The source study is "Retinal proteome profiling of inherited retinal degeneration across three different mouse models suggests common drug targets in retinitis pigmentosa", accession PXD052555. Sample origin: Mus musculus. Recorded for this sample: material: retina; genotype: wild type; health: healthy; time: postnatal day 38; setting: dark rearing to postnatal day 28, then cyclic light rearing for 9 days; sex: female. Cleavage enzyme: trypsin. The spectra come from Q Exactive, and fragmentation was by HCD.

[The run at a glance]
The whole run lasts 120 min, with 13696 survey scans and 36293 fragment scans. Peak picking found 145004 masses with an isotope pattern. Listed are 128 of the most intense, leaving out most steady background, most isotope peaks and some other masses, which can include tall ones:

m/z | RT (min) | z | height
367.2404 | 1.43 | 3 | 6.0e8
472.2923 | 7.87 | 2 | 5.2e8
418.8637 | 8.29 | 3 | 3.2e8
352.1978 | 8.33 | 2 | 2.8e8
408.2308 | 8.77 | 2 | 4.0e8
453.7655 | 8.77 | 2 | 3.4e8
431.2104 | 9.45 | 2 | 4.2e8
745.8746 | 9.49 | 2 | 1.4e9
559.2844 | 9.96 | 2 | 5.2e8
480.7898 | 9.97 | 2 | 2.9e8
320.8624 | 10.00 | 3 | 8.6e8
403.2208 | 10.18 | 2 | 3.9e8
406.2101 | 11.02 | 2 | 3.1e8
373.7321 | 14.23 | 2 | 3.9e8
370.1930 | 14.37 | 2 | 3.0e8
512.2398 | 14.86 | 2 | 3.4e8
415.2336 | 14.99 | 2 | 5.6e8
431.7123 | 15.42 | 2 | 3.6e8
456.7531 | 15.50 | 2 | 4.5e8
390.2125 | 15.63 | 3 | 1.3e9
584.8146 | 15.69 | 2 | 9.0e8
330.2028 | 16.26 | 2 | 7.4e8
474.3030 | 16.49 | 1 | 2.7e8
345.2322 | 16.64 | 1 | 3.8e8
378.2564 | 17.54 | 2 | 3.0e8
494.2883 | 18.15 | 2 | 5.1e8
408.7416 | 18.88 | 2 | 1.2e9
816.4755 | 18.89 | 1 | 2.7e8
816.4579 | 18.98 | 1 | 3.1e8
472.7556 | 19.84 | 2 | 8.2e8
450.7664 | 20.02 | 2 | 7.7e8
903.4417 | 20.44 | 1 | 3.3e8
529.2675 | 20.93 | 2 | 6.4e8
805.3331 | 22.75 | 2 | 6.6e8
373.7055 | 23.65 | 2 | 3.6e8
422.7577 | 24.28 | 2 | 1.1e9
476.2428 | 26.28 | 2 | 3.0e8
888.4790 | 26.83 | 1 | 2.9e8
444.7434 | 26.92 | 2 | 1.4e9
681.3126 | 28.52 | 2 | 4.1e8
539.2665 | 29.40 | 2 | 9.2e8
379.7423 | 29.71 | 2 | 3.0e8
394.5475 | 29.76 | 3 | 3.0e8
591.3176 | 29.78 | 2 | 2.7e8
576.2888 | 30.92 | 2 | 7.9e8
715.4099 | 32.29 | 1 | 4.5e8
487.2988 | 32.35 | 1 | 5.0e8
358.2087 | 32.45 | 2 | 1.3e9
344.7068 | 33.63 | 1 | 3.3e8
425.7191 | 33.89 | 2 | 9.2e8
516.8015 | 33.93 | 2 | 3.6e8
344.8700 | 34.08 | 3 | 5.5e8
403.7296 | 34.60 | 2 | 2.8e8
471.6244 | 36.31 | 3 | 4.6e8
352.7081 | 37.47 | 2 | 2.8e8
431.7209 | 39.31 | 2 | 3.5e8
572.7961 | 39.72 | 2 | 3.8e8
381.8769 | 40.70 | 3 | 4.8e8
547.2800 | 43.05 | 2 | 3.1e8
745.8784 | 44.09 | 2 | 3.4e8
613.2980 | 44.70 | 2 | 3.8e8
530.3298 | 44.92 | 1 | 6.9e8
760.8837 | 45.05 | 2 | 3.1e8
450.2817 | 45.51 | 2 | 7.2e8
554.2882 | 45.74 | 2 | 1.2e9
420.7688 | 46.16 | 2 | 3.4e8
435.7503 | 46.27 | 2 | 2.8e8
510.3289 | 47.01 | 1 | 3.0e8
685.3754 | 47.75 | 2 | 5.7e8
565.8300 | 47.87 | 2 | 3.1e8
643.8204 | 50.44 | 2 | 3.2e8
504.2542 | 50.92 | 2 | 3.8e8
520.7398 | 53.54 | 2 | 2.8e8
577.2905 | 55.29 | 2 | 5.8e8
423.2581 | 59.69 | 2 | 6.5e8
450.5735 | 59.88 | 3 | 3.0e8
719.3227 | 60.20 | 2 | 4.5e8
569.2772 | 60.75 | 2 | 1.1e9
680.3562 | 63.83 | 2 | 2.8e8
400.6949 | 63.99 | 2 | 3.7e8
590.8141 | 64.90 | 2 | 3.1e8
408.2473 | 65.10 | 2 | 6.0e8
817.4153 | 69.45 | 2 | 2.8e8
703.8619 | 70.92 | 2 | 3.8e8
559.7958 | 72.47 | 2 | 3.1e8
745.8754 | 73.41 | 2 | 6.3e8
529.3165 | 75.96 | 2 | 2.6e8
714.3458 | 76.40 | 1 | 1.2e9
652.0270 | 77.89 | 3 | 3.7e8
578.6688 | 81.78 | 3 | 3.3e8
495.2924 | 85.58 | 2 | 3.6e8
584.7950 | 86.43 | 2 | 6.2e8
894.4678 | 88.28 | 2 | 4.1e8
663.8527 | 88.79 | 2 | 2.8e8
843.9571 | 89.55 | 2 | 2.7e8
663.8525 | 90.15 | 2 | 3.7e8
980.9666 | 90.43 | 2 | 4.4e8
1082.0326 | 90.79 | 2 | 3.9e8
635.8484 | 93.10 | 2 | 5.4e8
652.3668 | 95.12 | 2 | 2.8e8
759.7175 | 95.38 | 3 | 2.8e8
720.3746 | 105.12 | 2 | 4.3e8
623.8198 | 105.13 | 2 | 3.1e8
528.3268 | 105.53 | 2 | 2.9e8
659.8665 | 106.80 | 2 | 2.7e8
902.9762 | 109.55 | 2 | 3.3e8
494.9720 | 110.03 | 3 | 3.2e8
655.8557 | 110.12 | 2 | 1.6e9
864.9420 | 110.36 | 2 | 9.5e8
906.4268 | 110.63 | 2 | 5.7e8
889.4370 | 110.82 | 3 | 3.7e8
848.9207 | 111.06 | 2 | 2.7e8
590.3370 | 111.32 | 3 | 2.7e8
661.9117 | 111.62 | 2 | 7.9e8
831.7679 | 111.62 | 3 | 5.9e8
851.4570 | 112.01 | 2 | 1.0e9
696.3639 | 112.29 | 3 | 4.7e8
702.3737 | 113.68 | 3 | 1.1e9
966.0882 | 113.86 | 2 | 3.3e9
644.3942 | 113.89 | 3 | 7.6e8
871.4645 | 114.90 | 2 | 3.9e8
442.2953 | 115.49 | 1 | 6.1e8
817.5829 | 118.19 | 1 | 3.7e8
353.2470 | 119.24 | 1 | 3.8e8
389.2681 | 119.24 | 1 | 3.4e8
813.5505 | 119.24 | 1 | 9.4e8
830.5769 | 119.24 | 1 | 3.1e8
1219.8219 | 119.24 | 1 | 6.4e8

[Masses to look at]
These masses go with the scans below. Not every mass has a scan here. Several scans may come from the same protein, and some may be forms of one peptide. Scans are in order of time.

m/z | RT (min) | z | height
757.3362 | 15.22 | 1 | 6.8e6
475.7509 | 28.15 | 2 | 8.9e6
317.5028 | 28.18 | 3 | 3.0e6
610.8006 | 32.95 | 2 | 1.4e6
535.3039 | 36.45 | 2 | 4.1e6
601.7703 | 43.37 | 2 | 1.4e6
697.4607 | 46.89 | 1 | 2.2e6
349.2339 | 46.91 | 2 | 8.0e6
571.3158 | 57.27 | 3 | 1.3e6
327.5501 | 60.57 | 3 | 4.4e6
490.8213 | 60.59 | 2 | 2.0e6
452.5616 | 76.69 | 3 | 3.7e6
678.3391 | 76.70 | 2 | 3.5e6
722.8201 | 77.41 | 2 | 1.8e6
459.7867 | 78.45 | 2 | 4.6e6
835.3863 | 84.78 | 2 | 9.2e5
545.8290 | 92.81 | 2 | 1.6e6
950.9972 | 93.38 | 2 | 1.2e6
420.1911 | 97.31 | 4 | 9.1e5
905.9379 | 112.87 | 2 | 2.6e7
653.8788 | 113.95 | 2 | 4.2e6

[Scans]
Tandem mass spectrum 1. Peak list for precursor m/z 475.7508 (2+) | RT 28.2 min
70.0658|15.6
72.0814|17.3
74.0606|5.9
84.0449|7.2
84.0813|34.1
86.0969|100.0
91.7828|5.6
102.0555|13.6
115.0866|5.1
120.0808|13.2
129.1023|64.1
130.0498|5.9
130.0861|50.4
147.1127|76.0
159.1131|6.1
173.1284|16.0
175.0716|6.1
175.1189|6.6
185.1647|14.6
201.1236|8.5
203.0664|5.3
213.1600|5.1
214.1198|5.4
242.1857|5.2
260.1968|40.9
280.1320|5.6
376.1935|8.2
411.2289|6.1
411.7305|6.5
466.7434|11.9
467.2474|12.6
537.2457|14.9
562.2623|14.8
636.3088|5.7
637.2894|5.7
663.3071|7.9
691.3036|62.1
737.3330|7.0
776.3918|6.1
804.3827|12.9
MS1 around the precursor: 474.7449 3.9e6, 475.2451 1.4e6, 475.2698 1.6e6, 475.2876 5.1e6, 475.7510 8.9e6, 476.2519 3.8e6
Fragment ions: 147.1127 is y1 +K | 260.1968 is y2 +I | 411.2289 is y6++ | 562.2623 is b4 | 691.3036 is b5 +E | 804.3827 is b6 +I | 129.1023 is y1-H2O | 130.0861 is y1-NH3 | 242.1857 is y2-H2O | 102.0555 is a1 | 663.3071 is a5 | 776.3918 is a6 | 466.7434 is p-H2O++ | 84.0449 is E-H2O immonium | 84.0813 is K-NH3 immonium | 86.0969 is L/I immonium | 120.0808 is F immonium | 411.7305 is y6++ M+1 | 467.2474 is p-H2O++ M+1
Sequence: ERFEEIK
Assignment confidence: high, 95%

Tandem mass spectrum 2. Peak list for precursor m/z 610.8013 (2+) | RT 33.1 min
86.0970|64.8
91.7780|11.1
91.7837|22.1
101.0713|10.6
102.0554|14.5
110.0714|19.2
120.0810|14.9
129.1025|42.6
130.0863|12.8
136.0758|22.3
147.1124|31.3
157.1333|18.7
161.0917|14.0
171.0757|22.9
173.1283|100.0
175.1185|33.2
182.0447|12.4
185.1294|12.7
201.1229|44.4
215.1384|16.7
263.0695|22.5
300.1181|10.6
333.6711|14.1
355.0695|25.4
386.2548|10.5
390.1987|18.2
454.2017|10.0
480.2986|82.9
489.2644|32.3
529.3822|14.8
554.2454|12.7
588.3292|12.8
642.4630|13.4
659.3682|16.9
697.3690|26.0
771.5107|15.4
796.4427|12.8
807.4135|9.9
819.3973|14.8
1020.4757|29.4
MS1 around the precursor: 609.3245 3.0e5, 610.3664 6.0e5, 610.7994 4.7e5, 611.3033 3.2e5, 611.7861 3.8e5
Fragment ions: 147.1124 is y1 +K | 390.1987 is y3 +NE | 489.2644 is y4 +V | 588.3292 is y5 +V | 659.3682 is y6 +A | 819.3973 is y7 +C[+57.0215] | 1020.4757 is y9 +SN | 201.1229 is b2 +SL | 129.1025 is y1-H2O | 130.0863 is y1-NH3 | 173.1283 is a2 | 86.0970 is L/I immonium | 102.0554 is E immonium
Sequence: SLSNC[+57.0215]AVVNEK
Assignment confidence: very high, 99%

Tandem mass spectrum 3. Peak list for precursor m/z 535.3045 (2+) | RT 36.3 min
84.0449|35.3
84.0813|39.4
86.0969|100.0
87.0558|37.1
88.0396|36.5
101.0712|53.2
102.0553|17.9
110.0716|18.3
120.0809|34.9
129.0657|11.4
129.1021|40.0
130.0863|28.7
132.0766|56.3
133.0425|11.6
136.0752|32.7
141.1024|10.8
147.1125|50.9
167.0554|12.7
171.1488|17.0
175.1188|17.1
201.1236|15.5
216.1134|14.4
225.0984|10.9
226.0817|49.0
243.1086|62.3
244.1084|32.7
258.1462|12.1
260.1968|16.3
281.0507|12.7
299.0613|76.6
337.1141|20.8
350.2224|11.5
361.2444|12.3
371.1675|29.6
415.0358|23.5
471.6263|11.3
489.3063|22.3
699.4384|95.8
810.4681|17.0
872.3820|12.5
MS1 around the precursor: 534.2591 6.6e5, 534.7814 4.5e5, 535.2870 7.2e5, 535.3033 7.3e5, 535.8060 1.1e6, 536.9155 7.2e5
Fragment ions: 147.1125 is y1 +K | 260.1968 is y2 +I | 361.2444 is y3 +T | 489.3063 is y5 +GA | 699.4384 is y7 +PL | 350.2224 is y7++ | 243.1086 is b2 +NQ | 371.1675 is b3 +Q | 129.1021 is y1-H2O | 130.0863 is y1-NH3 | 810.4681 is y8-NH3 | 225.0984 is b2-H2O | 226.0817 is b2-NH3 | 87.0558 is a1 | 129.0657 is int. GA | 84.0449 is Q-NH3 immonium | 84.0813 is K-NH3 immonium | 86.0969 is L/I immonium | 101.0712 is Q immonium
Sequence: NQQPLGATIK
Assignment confidence: very high, 99%

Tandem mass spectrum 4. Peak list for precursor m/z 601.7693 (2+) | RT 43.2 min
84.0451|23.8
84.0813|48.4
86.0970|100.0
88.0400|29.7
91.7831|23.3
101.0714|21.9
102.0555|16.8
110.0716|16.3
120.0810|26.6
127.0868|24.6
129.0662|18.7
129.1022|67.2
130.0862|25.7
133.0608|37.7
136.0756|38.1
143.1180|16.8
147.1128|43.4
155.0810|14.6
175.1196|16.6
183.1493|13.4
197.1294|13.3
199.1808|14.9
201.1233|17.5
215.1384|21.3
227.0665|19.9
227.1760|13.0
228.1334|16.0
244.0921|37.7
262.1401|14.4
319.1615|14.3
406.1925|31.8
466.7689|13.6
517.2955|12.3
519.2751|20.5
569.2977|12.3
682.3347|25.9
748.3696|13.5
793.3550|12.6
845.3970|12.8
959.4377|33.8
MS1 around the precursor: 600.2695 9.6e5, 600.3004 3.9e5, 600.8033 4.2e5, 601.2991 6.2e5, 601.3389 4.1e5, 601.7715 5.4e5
Fragment ions: 147.1128 is y1 +K | 262.1401 is y2 +D | 319.1615 is y3 +G | 406.1925 is y4 +S | 519.2751 is y5 +L | 682.3347 is y6 +Y | 845.3970 is y7 +Y | 959.4377 is y8 +N | 244.0921 is b2 +DQ | 129.1022 is y1-H2O | 130.0862 is y1-NH3 | 227.0665 is b2-NH3 | 88.0400 is a1 | 201.1233 is int. LS | 84.0451 is Q-NH3 immonium | 84.0813 is K-NH3 immonium | 86.0970 is L/I immonium | 101.0714 is Q immonium | 136.0756 is Y immonium
Sequence: DQNYYLSGDK
Assignment confidence: very high, 99%

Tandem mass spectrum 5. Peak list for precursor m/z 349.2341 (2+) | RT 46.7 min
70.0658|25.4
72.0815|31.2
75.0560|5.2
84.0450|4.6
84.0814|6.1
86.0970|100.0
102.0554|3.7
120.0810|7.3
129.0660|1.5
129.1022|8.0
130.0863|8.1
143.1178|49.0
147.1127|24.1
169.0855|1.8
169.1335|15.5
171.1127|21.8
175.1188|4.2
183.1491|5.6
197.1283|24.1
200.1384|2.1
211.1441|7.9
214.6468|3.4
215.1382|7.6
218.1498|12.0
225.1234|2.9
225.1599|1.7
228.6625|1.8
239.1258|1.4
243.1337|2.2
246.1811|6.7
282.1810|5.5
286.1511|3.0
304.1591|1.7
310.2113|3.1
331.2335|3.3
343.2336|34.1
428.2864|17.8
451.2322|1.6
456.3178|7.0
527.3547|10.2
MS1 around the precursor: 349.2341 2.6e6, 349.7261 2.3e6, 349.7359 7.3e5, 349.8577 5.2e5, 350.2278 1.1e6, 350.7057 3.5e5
Fragment ions: 147.1127 is y1 +K | 218.1498 is y2 +A | 331.2335 is y3 +L | 428.2864 is y4 +P | 214.6468 is y4++ | 527.3547 is y5 +V | 171.1127 is b2 +GI | 129.1022 is y1-H2O | 130.0863 is y1-NH3 | 200.1384 is y2-H2O | 143.1178 is a2 | 169.1335 is int. VP-CO | 183.1491 is int. PL-CO | 197.1283 is int. VP | 211.1441 is int. PL | 282.1810 is int. PLA | 310.2113 is int. IVP | 70.0658 is P immonium | 72.0815 is V immonium | 84.0814 is K-NH3 immonium | 86.0970 is L/I immonium
Sequence: GIVPLAK
Assignment confidence: very high, 99%

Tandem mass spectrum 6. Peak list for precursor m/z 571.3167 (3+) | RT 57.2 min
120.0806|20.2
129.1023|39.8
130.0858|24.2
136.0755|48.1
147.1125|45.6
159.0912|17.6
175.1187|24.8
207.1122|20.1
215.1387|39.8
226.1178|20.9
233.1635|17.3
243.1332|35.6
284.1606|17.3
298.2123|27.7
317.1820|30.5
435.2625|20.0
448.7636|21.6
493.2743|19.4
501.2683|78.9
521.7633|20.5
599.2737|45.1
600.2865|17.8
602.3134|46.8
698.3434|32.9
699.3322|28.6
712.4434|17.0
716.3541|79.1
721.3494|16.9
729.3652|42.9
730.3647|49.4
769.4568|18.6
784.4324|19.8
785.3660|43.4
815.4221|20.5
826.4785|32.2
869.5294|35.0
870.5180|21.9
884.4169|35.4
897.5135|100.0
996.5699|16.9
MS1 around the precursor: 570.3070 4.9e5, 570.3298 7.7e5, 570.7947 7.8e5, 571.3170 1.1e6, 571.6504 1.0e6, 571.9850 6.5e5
Fragment ions: 147.1125 is y1 +K | 501.2683 is y4 +PQE | 602.3134 is y5 +T | 716.3541 is y6 +N | 815.4221 is y7 +V | 712.4434 is b6 | 769.4568 is b7 +G | 826.4785 is b8 +G | 897.5135 is b9 +A | 996.5699 is b10 +V | 129.1023 is y1-H2O | 130.0858 is y1-NH3 | 698.3434 is y6-H2O | 699.3322 is y6-NH3 | 215.1387 is int. LE-CO | 226.1178 is int. PQ | 243.1332 is int. LE
Sequence: ISRLELGGAVNTPQEK
Assignment confidence: very high, 99%

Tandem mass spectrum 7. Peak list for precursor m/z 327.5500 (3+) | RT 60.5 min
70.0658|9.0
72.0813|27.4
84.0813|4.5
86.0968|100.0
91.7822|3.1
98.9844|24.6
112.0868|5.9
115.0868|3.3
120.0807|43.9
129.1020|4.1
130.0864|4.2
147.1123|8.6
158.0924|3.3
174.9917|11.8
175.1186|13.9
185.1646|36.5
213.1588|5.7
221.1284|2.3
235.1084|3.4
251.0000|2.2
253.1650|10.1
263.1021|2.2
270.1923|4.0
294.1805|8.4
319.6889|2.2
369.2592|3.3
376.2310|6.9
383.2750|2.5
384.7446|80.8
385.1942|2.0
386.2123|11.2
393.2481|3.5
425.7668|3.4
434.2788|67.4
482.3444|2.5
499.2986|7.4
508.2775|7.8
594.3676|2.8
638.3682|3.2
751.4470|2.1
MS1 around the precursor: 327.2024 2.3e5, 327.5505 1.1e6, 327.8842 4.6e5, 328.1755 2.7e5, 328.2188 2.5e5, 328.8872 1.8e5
Fragment ions: 175.1186 is y1 +R | 386.2123 is y3 +PN | 499.2986 is y4 +I | 384.7446 is y6++ +LR | 434.2788 is y7++ +V | 213.1588 is b2 +LV | 482.3444 is b4 +LR | 158.0924 is y1-NH3 | 638.3682 is y5-NH3 | 319.6889 is y5-NH3++ | 376.2310 is y6-NH3++ | 425.7668 is y7-NH3++ | 185.1646 is a2 | 270.1923 is int. LR | 369.2592 is int. VLR | 383.2750 is int. LRI | 70.0658 is P immonium | 72.0813 is V immonium | 86.0968 is L/I immonium | 112.0868 is R-NH3 immonium
Sequence: LVLRIPNR
Assignment confidence: very high, 99%

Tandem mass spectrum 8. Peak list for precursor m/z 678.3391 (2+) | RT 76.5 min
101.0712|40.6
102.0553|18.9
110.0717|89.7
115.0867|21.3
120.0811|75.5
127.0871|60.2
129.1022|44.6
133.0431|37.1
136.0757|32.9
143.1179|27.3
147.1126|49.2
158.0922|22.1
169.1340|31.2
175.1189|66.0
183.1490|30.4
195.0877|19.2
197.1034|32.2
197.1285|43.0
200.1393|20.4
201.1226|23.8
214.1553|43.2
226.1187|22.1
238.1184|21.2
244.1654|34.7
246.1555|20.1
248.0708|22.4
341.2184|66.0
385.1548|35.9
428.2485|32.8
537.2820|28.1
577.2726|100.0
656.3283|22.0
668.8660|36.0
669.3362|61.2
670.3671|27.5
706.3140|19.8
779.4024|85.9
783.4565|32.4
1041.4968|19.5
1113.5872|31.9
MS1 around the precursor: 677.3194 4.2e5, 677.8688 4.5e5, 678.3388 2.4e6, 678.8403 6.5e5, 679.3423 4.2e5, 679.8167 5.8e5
Fragment ions: 175.1189 is y1 +R | 537.2820 is y5 | 779.4024 is y7 +EI | 1041.4968 is y9 +FD | 577.2726 is b5 | 706.3140 is b6 +E | 158.0922 is y1-NH3 | 197.1034 is b2-NH3 | 669.3362 is p-H2O++ | 102.0553 is E immonium | 120.0811 is F immonium
Sequence: GRTFDEIASGFR
Assignment confidence: high, 90%

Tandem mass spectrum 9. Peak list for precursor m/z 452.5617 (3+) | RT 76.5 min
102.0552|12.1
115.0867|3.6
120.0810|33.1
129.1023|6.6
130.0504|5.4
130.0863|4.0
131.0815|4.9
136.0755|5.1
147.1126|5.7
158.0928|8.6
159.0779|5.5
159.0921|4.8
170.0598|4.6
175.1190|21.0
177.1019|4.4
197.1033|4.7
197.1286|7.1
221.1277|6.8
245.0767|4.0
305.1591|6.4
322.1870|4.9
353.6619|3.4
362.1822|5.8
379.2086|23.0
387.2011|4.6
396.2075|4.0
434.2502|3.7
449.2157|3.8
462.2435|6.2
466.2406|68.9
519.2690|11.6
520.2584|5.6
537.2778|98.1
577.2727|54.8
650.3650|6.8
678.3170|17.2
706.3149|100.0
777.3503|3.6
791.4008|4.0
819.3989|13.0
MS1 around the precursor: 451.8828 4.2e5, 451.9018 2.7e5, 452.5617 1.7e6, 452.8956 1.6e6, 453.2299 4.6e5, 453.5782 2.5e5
The same neutral mass as scan 8, in a different charge state and at about the same time. Shared peaks include scan 8's b5, b6, y1 and y5.
Fragment ions: 175.1190 is y1 +R | 322.1870 is y2 +F | 379.2086 is y3 +G | 466.2406 is y4 +S | 537.2778 is y5 +A | 650.3650 is y6 +I | 158.0928 is b3++ +GRT | 462.2435 is b4 +F | 577.2727 is b5 +D | 706.3149 is b6 +E | 353.6619 is b6++ | 819.3989 is b7 +I | 305.1591 is y2-NH3 | 362.1822 is y3-NH3 | 449.2157 is y4-NH3 | 519.2690 is y5-H2O | 197.1033 is b2-NH3 | 434.2502 is a4 | 678.3170 is a6 | 791.4008 is a7 | 131.0815 is int. AS-CO | 159.0779 is int. AS | 245.0767 is int. DE | 102.0552 is E immonium | 120.0810 is F immonium
Sequence: GRTFDEIASGFR
Assignment confidence: very high, 99%

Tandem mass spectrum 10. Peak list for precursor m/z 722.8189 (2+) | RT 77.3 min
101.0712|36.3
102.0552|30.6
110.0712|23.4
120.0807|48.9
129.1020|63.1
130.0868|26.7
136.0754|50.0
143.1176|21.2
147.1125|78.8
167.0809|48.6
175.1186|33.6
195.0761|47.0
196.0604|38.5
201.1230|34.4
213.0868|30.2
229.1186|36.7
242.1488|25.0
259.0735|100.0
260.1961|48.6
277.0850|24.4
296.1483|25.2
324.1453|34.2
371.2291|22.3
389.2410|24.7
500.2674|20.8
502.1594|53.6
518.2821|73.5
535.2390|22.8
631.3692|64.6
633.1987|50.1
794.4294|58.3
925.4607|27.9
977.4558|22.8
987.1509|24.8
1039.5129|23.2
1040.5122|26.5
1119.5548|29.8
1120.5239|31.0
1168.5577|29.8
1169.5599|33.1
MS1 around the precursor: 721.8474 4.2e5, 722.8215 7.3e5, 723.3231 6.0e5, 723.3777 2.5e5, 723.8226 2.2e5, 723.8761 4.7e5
Fragment ions: 147.1125 is y1 +K | 260.1961 is y2 +L | 389.2410 is y3 +E | 518.2821 is y4 +E | 631.3692 is y5 +I | 794.4294 is y6 +Y | 925.4607 is y7 +M | 1039.5129 is y8 +N | 1168.5577 is y9 +E | 277.0850 is b2 +EM[+15.9949] | 129.1020 is y1-H2O | 130.0868 is y1-NH3 | 371.2291 is y3-H2O | 500.2674 is y4-H2O | 213.0868 is b2-CH4SO | 259.0735 is b2-H2O | 502.1594 is b4-H2O | 633.1987 is b5-H2O | 102.0552 is a1 | 535.2390 is int. YIEE | 136.0754 is Y immonium | 1040.5122 is y8 M+1 | 1169.5599 is y9 M+1
Sequence: EM[+15.9949]ENMYIEELK
Assignment confidence: very high, 99%

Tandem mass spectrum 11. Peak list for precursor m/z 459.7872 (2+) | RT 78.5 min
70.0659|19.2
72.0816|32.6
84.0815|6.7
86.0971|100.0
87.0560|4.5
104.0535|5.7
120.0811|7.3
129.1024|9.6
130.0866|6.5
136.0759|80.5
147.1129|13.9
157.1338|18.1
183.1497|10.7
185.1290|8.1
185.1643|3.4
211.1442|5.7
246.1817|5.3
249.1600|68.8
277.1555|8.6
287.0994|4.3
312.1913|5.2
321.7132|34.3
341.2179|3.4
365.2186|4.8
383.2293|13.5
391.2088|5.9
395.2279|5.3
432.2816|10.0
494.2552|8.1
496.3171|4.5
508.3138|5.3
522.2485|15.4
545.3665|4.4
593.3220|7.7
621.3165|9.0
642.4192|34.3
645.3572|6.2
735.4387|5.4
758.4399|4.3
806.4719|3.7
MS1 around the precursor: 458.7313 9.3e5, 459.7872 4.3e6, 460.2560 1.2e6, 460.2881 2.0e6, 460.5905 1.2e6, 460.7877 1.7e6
Fragment ions: 147.1129 is y1 +K | 432.2816 is y4 +TAL | 545.3665 is y5 +L | 642.4192 is y6 +P | 321.7132 is y6++ | 277.1555 is b2 +YL | 129.1024 is y1-H2O | 130.0866 is y1-NH3 | 249.1600 is a2 | 157.1338 is int. AL-CO | 183.1497 is int. LP-CO | 185.1290 is int. AL | 211.1442 is int. LP | 312.1913 is int. PLT | 383.2293 is int. PLTA | 496.3171 is int. PLTAL | 70.0659 is P immonium | 84.0815 is K-NH3 immonium | 86.0971 is L/I immonium | 136.0759 is Y immonium
Sequence: YLPLTALK
Assignment confidence: very high, 99%

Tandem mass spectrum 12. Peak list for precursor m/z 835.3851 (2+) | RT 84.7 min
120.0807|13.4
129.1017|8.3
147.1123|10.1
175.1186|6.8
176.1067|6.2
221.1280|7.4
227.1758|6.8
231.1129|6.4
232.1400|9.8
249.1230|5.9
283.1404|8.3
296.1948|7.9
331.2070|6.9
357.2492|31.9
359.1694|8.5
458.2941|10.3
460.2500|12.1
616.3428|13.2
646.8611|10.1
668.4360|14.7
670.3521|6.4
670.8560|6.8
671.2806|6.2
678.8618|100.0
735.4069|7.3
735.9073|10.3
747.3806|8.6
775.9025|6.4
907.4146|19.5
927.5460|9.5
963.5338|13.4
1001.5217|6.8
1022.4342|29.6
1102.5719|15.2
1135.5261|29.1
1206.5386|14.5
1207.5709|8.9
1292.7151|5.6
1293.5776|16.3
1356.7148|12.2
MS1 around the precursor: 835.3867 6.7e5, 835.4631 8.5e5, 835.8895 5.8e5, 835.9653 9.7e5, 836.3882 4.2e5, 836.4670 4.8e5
Fragment ions: 175.1186 is y1 +R | 232.1400 is y2 +G | 331.2070 is y3 +V | 460.2500 is y4 +E | 616.3428 is y6 +GV | 747.3806 is y7 +M | 907.4146 is y8 +C[+57.0215] | 1022.4342 is y9 +D | 1135.5261 is y10 +L | 1206.5386 is y11 +A | 1293.5776 is y12 +S | 249.1230 is b2 +FT | 231.1129 is b2-H2O | 359.1694 is b3-H2O | 221.1280 is a2 | 120.0807 is F immonium
Sequence: FTQSALDC[+57.0215]MGVEVGR
Assignment confidence: very high, 99%
Probable co-eluting peptide: ISLPGQM[+15.9949]TGTPITPLK (2+), giving 147.1123 is y1 | 357.2492 is y3 | 458.2941 is y4 | 668.4360 is y6 | 927.5460 is y9 | 1356.7148 is y13

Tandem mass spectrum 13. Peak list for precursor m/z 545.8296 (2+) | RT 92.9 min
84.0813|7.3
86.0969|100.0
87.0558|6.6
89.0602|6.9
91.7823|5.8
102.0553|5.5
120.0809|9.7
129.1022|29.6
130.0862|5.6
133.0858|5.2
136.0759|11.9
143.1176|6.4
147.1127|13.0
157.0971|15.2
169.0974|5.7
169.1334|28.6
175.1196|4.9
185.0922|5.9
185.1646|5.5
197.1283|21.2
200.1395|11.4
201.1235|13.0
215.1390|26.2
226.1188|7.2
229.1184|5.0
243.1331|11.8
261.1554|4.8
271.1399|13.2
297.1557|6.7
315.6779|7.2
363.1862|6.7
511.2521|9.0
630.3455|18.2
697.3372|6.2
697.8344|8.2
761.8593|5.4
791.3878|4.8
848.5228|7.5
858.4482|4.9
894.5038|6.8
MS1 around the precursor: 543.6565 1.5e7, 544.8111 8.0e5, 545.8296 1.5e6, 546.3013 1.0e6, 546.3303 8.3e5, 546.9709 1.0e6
Fragment ions: 147.1127 is y1 +K | 848.5228 is y7 | 243.1331 is b2 +LE | 129.1022 is y1-H2O | 130.0862 is y1-NH3 | 200.1395 is y2-H2O | 201.1235 is y2-NH3 | 215.1390 is a2 | 84.0813 is K-NH3 immonium | 86.0969 is L/I immonium | 102.0553 is E immonium | 136.0759 is Y immonium
Sequence: LEYQLLLAK
Assignment confidence: high, 90%

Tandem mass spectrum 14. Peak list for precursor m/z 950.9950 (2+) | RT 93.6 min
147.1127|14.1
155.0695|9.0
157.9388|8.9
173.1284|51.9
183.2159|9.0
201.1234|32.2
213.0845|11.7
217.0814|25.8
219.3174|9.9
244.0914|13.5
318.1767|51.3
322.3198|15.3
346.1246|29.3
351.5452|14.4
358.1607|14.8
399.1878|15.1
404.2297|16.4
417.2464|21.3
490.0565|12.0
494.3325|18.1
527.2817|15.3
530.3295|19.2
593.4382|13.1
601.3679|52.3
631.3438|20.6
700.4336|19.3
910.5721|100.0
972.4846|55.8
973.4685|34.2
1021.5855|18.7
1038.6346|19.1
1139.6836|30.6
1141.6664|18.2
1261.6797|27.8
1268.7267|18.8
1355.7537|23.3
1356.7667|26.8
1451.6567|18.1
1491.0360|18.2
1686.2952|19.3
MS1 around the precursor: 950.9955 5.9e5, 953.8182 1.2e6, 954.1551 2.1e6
Fragment ions: 147.1127 is y1 +K | 318.1767 is y3 +GN | 417.2464 is y4 +V | 530.3295 is y5 +L | 601.3679 is y6 +A | 700.4336 is y7 +V | 910.5721 is y9 +PL | 1038.6346 is y10 +Q | 1139.6836 is y11 +T | 1268.7267 is y12 +E | 1355.7537 is y13 +S | 201.1234 is b2 +TV | 399.1878 is b4-H2O | 173.1284 is a2 | 217.0814 is int. SE | 346.1246 is int. SEE | 494.3325 is int. PLVAL | 1356.7667 is y13 M+1
Sequence: TVSEESETQPLVALVGNK
Assignment confidence: very high, 99%

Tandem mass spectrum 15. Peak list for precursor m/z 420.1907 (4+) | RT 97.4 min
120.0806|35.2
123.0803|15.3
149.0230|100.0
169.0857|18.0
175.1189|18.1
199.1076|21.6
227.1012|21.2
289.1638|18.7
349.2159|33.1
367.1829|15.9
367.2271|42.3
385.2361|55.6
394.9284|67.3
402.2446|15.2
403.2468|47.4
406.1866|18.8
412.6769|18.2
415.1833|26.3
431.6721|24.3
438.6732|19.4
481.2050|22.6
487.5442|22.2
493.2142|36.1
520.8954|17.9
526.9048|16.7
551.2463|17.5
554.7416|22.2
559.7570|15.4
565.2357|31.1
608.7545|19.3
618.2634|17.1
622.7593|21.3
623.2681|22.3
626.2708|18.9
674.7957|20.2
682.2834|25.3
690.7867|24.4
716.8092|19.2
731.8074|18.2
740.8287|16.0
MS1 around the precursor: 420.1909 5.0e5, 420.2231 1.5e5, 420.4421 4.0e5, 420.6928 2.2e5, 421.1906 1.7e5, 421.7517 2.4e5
Fragment ions: 481.2050 is y9++ | 554.7416 is y10++ +F | 394.9284 is y14++++ | 199.1076 is b2 +TP | 716.8092 is b13++ | 731.8074 is y13-NH3++ | 120.0806 is F immonium
Sequence: TPEELFHPLGADSQV + a calcium ion in place of two protons (+37.947 Da) (site open)
Assignment confidence: low, 40%

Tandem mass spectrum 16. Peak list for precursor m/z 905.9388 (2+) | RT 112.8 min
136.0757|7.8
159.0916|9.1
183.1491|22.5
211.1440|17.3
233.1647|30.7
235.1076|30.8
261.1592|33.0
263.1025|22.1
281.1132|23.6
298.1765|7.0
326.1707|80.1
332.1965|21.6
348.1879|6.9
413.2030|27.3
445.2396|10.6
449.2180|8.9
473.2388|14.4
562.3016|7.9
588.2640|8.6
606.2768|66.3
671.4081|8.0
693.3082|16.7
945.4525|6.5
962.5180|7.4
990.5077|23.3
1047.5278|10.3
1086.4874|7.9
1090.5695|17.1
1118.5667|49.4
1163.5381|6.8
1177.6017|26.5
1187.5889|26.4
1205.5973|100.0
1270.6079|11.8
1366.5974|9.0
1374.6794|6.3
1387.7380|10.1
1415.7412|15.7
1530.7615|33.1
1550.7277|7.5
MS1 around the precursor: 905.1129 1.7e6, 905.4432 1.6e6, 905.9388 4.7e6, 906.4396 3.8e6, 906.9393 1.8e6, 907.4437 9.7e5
Fragment ions: 281.1132 is y2 +FD | 606.2768 is y5 +PLD | 693.3082 is y6 +S | 1366.5974 is y12 | 1550.7277 is y14 +AL | 261.1592 is b2 +FL | 332.1965 is b3 +A | 990.5077 is b8 | 1047.5278 is b9 +G | 1118.5667 is b10 +A | 1205.5973 is b11 +S | 1415.7412 is b13 +PL | 1530.7615 is b14 +D | 263.1025 is y2-H2O | 588.2640 is y5-H2O | 1187.5889 is b11-H2O | 233.1647 is a2 | 962.5180 is a8 | 1090.5695 is a10 | 1177.6017 is a11 | 1387.7380 is a13 | 183.1491 is int. PL-CO | 211.1440 is int. PL | 298.1765 is int. SPL | 326.1707 is int. PLD | 413.2030 is int. SPLD | 473.2388 is int. PLDF
Sequence: FLALMREEGASPLDFD
Assignment confidence: very high, 99%

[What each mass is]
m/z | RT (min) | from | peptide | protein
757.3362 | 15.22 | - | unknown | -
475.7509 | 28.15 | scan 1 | ERFEEIK | Cadps (or a close relative)
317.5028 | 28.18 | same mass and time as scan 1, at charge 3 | ERFEEIK | Cadps (or a close relative)
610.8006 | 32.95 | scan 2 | SLSNC[+57.0215]AVVNEK | Nsf
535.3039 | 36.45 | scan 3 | NQQPLGATIK | Mpp4
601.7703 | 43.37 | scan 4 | DQNYYLSGDK | Bbs7
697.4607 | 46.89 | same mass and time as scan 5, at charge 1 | GIVPLAK | Pdia3
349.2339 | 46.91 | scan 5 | GIVPLAK | Pdia3
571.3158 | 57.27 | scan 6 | ISRLELGGAVNTPQEK | Bbs7
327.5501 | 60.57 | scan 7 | LVLRIPNR | Matr3
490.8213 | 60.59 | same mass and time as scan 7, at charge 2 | LVLRIPNR | Matr3
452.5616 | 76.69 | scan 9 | GRTFDEIASGFR | Slc2a1
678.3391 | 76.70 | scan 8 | GRTFDEIASGFR | Slc2a1
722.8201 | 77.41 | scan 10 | EM[+15.9949]ENMYIEELK | Cadps
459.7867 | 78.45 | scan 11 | YLPLTALK | Rdh8
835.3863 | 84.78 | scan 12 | FTQSALDC[+57.0215]MGVEVGR | Dctn1
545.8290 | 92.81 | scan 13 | LEYQLLLAK | Bbs7
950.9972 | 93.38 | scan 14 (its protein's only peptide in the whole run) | TVSEESETQPLVALVGNK | Rab28 (rests on one peptide)
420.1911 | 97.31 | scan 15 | TPEELFHPLGADSQV with a calcium ion in place of two protons (+37.947 Da) (unlocalised) (only a guess) | Slc2a1, if the peptide is right
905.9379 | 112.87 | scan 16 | FLALMREEGASPLDFD | Nsf
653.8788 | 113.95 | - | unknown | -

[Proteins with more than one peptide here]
- Scans 1 and 10: 2 peptides of Calcium-dependent secretion activator 1 (Cadps, Q80TJ1). These scans cover residues 332-342 and 779-785 of its 1355 residues. 1 of the peptides could also come from a close relative.
- Scans 2 and 16: 2 peptides of Vesicle-fusing ATPase (Nsf, P46460). These scans cover residues 17-27 and 729-744 of its 744 residues.
- Scans 4, 6 and 13: 3 peptides of BBSome complex member BBS7 (Bbs7, Q8K2G4). These scans cover residues 66-81, 137-146 and 613-621 of its 715 residues.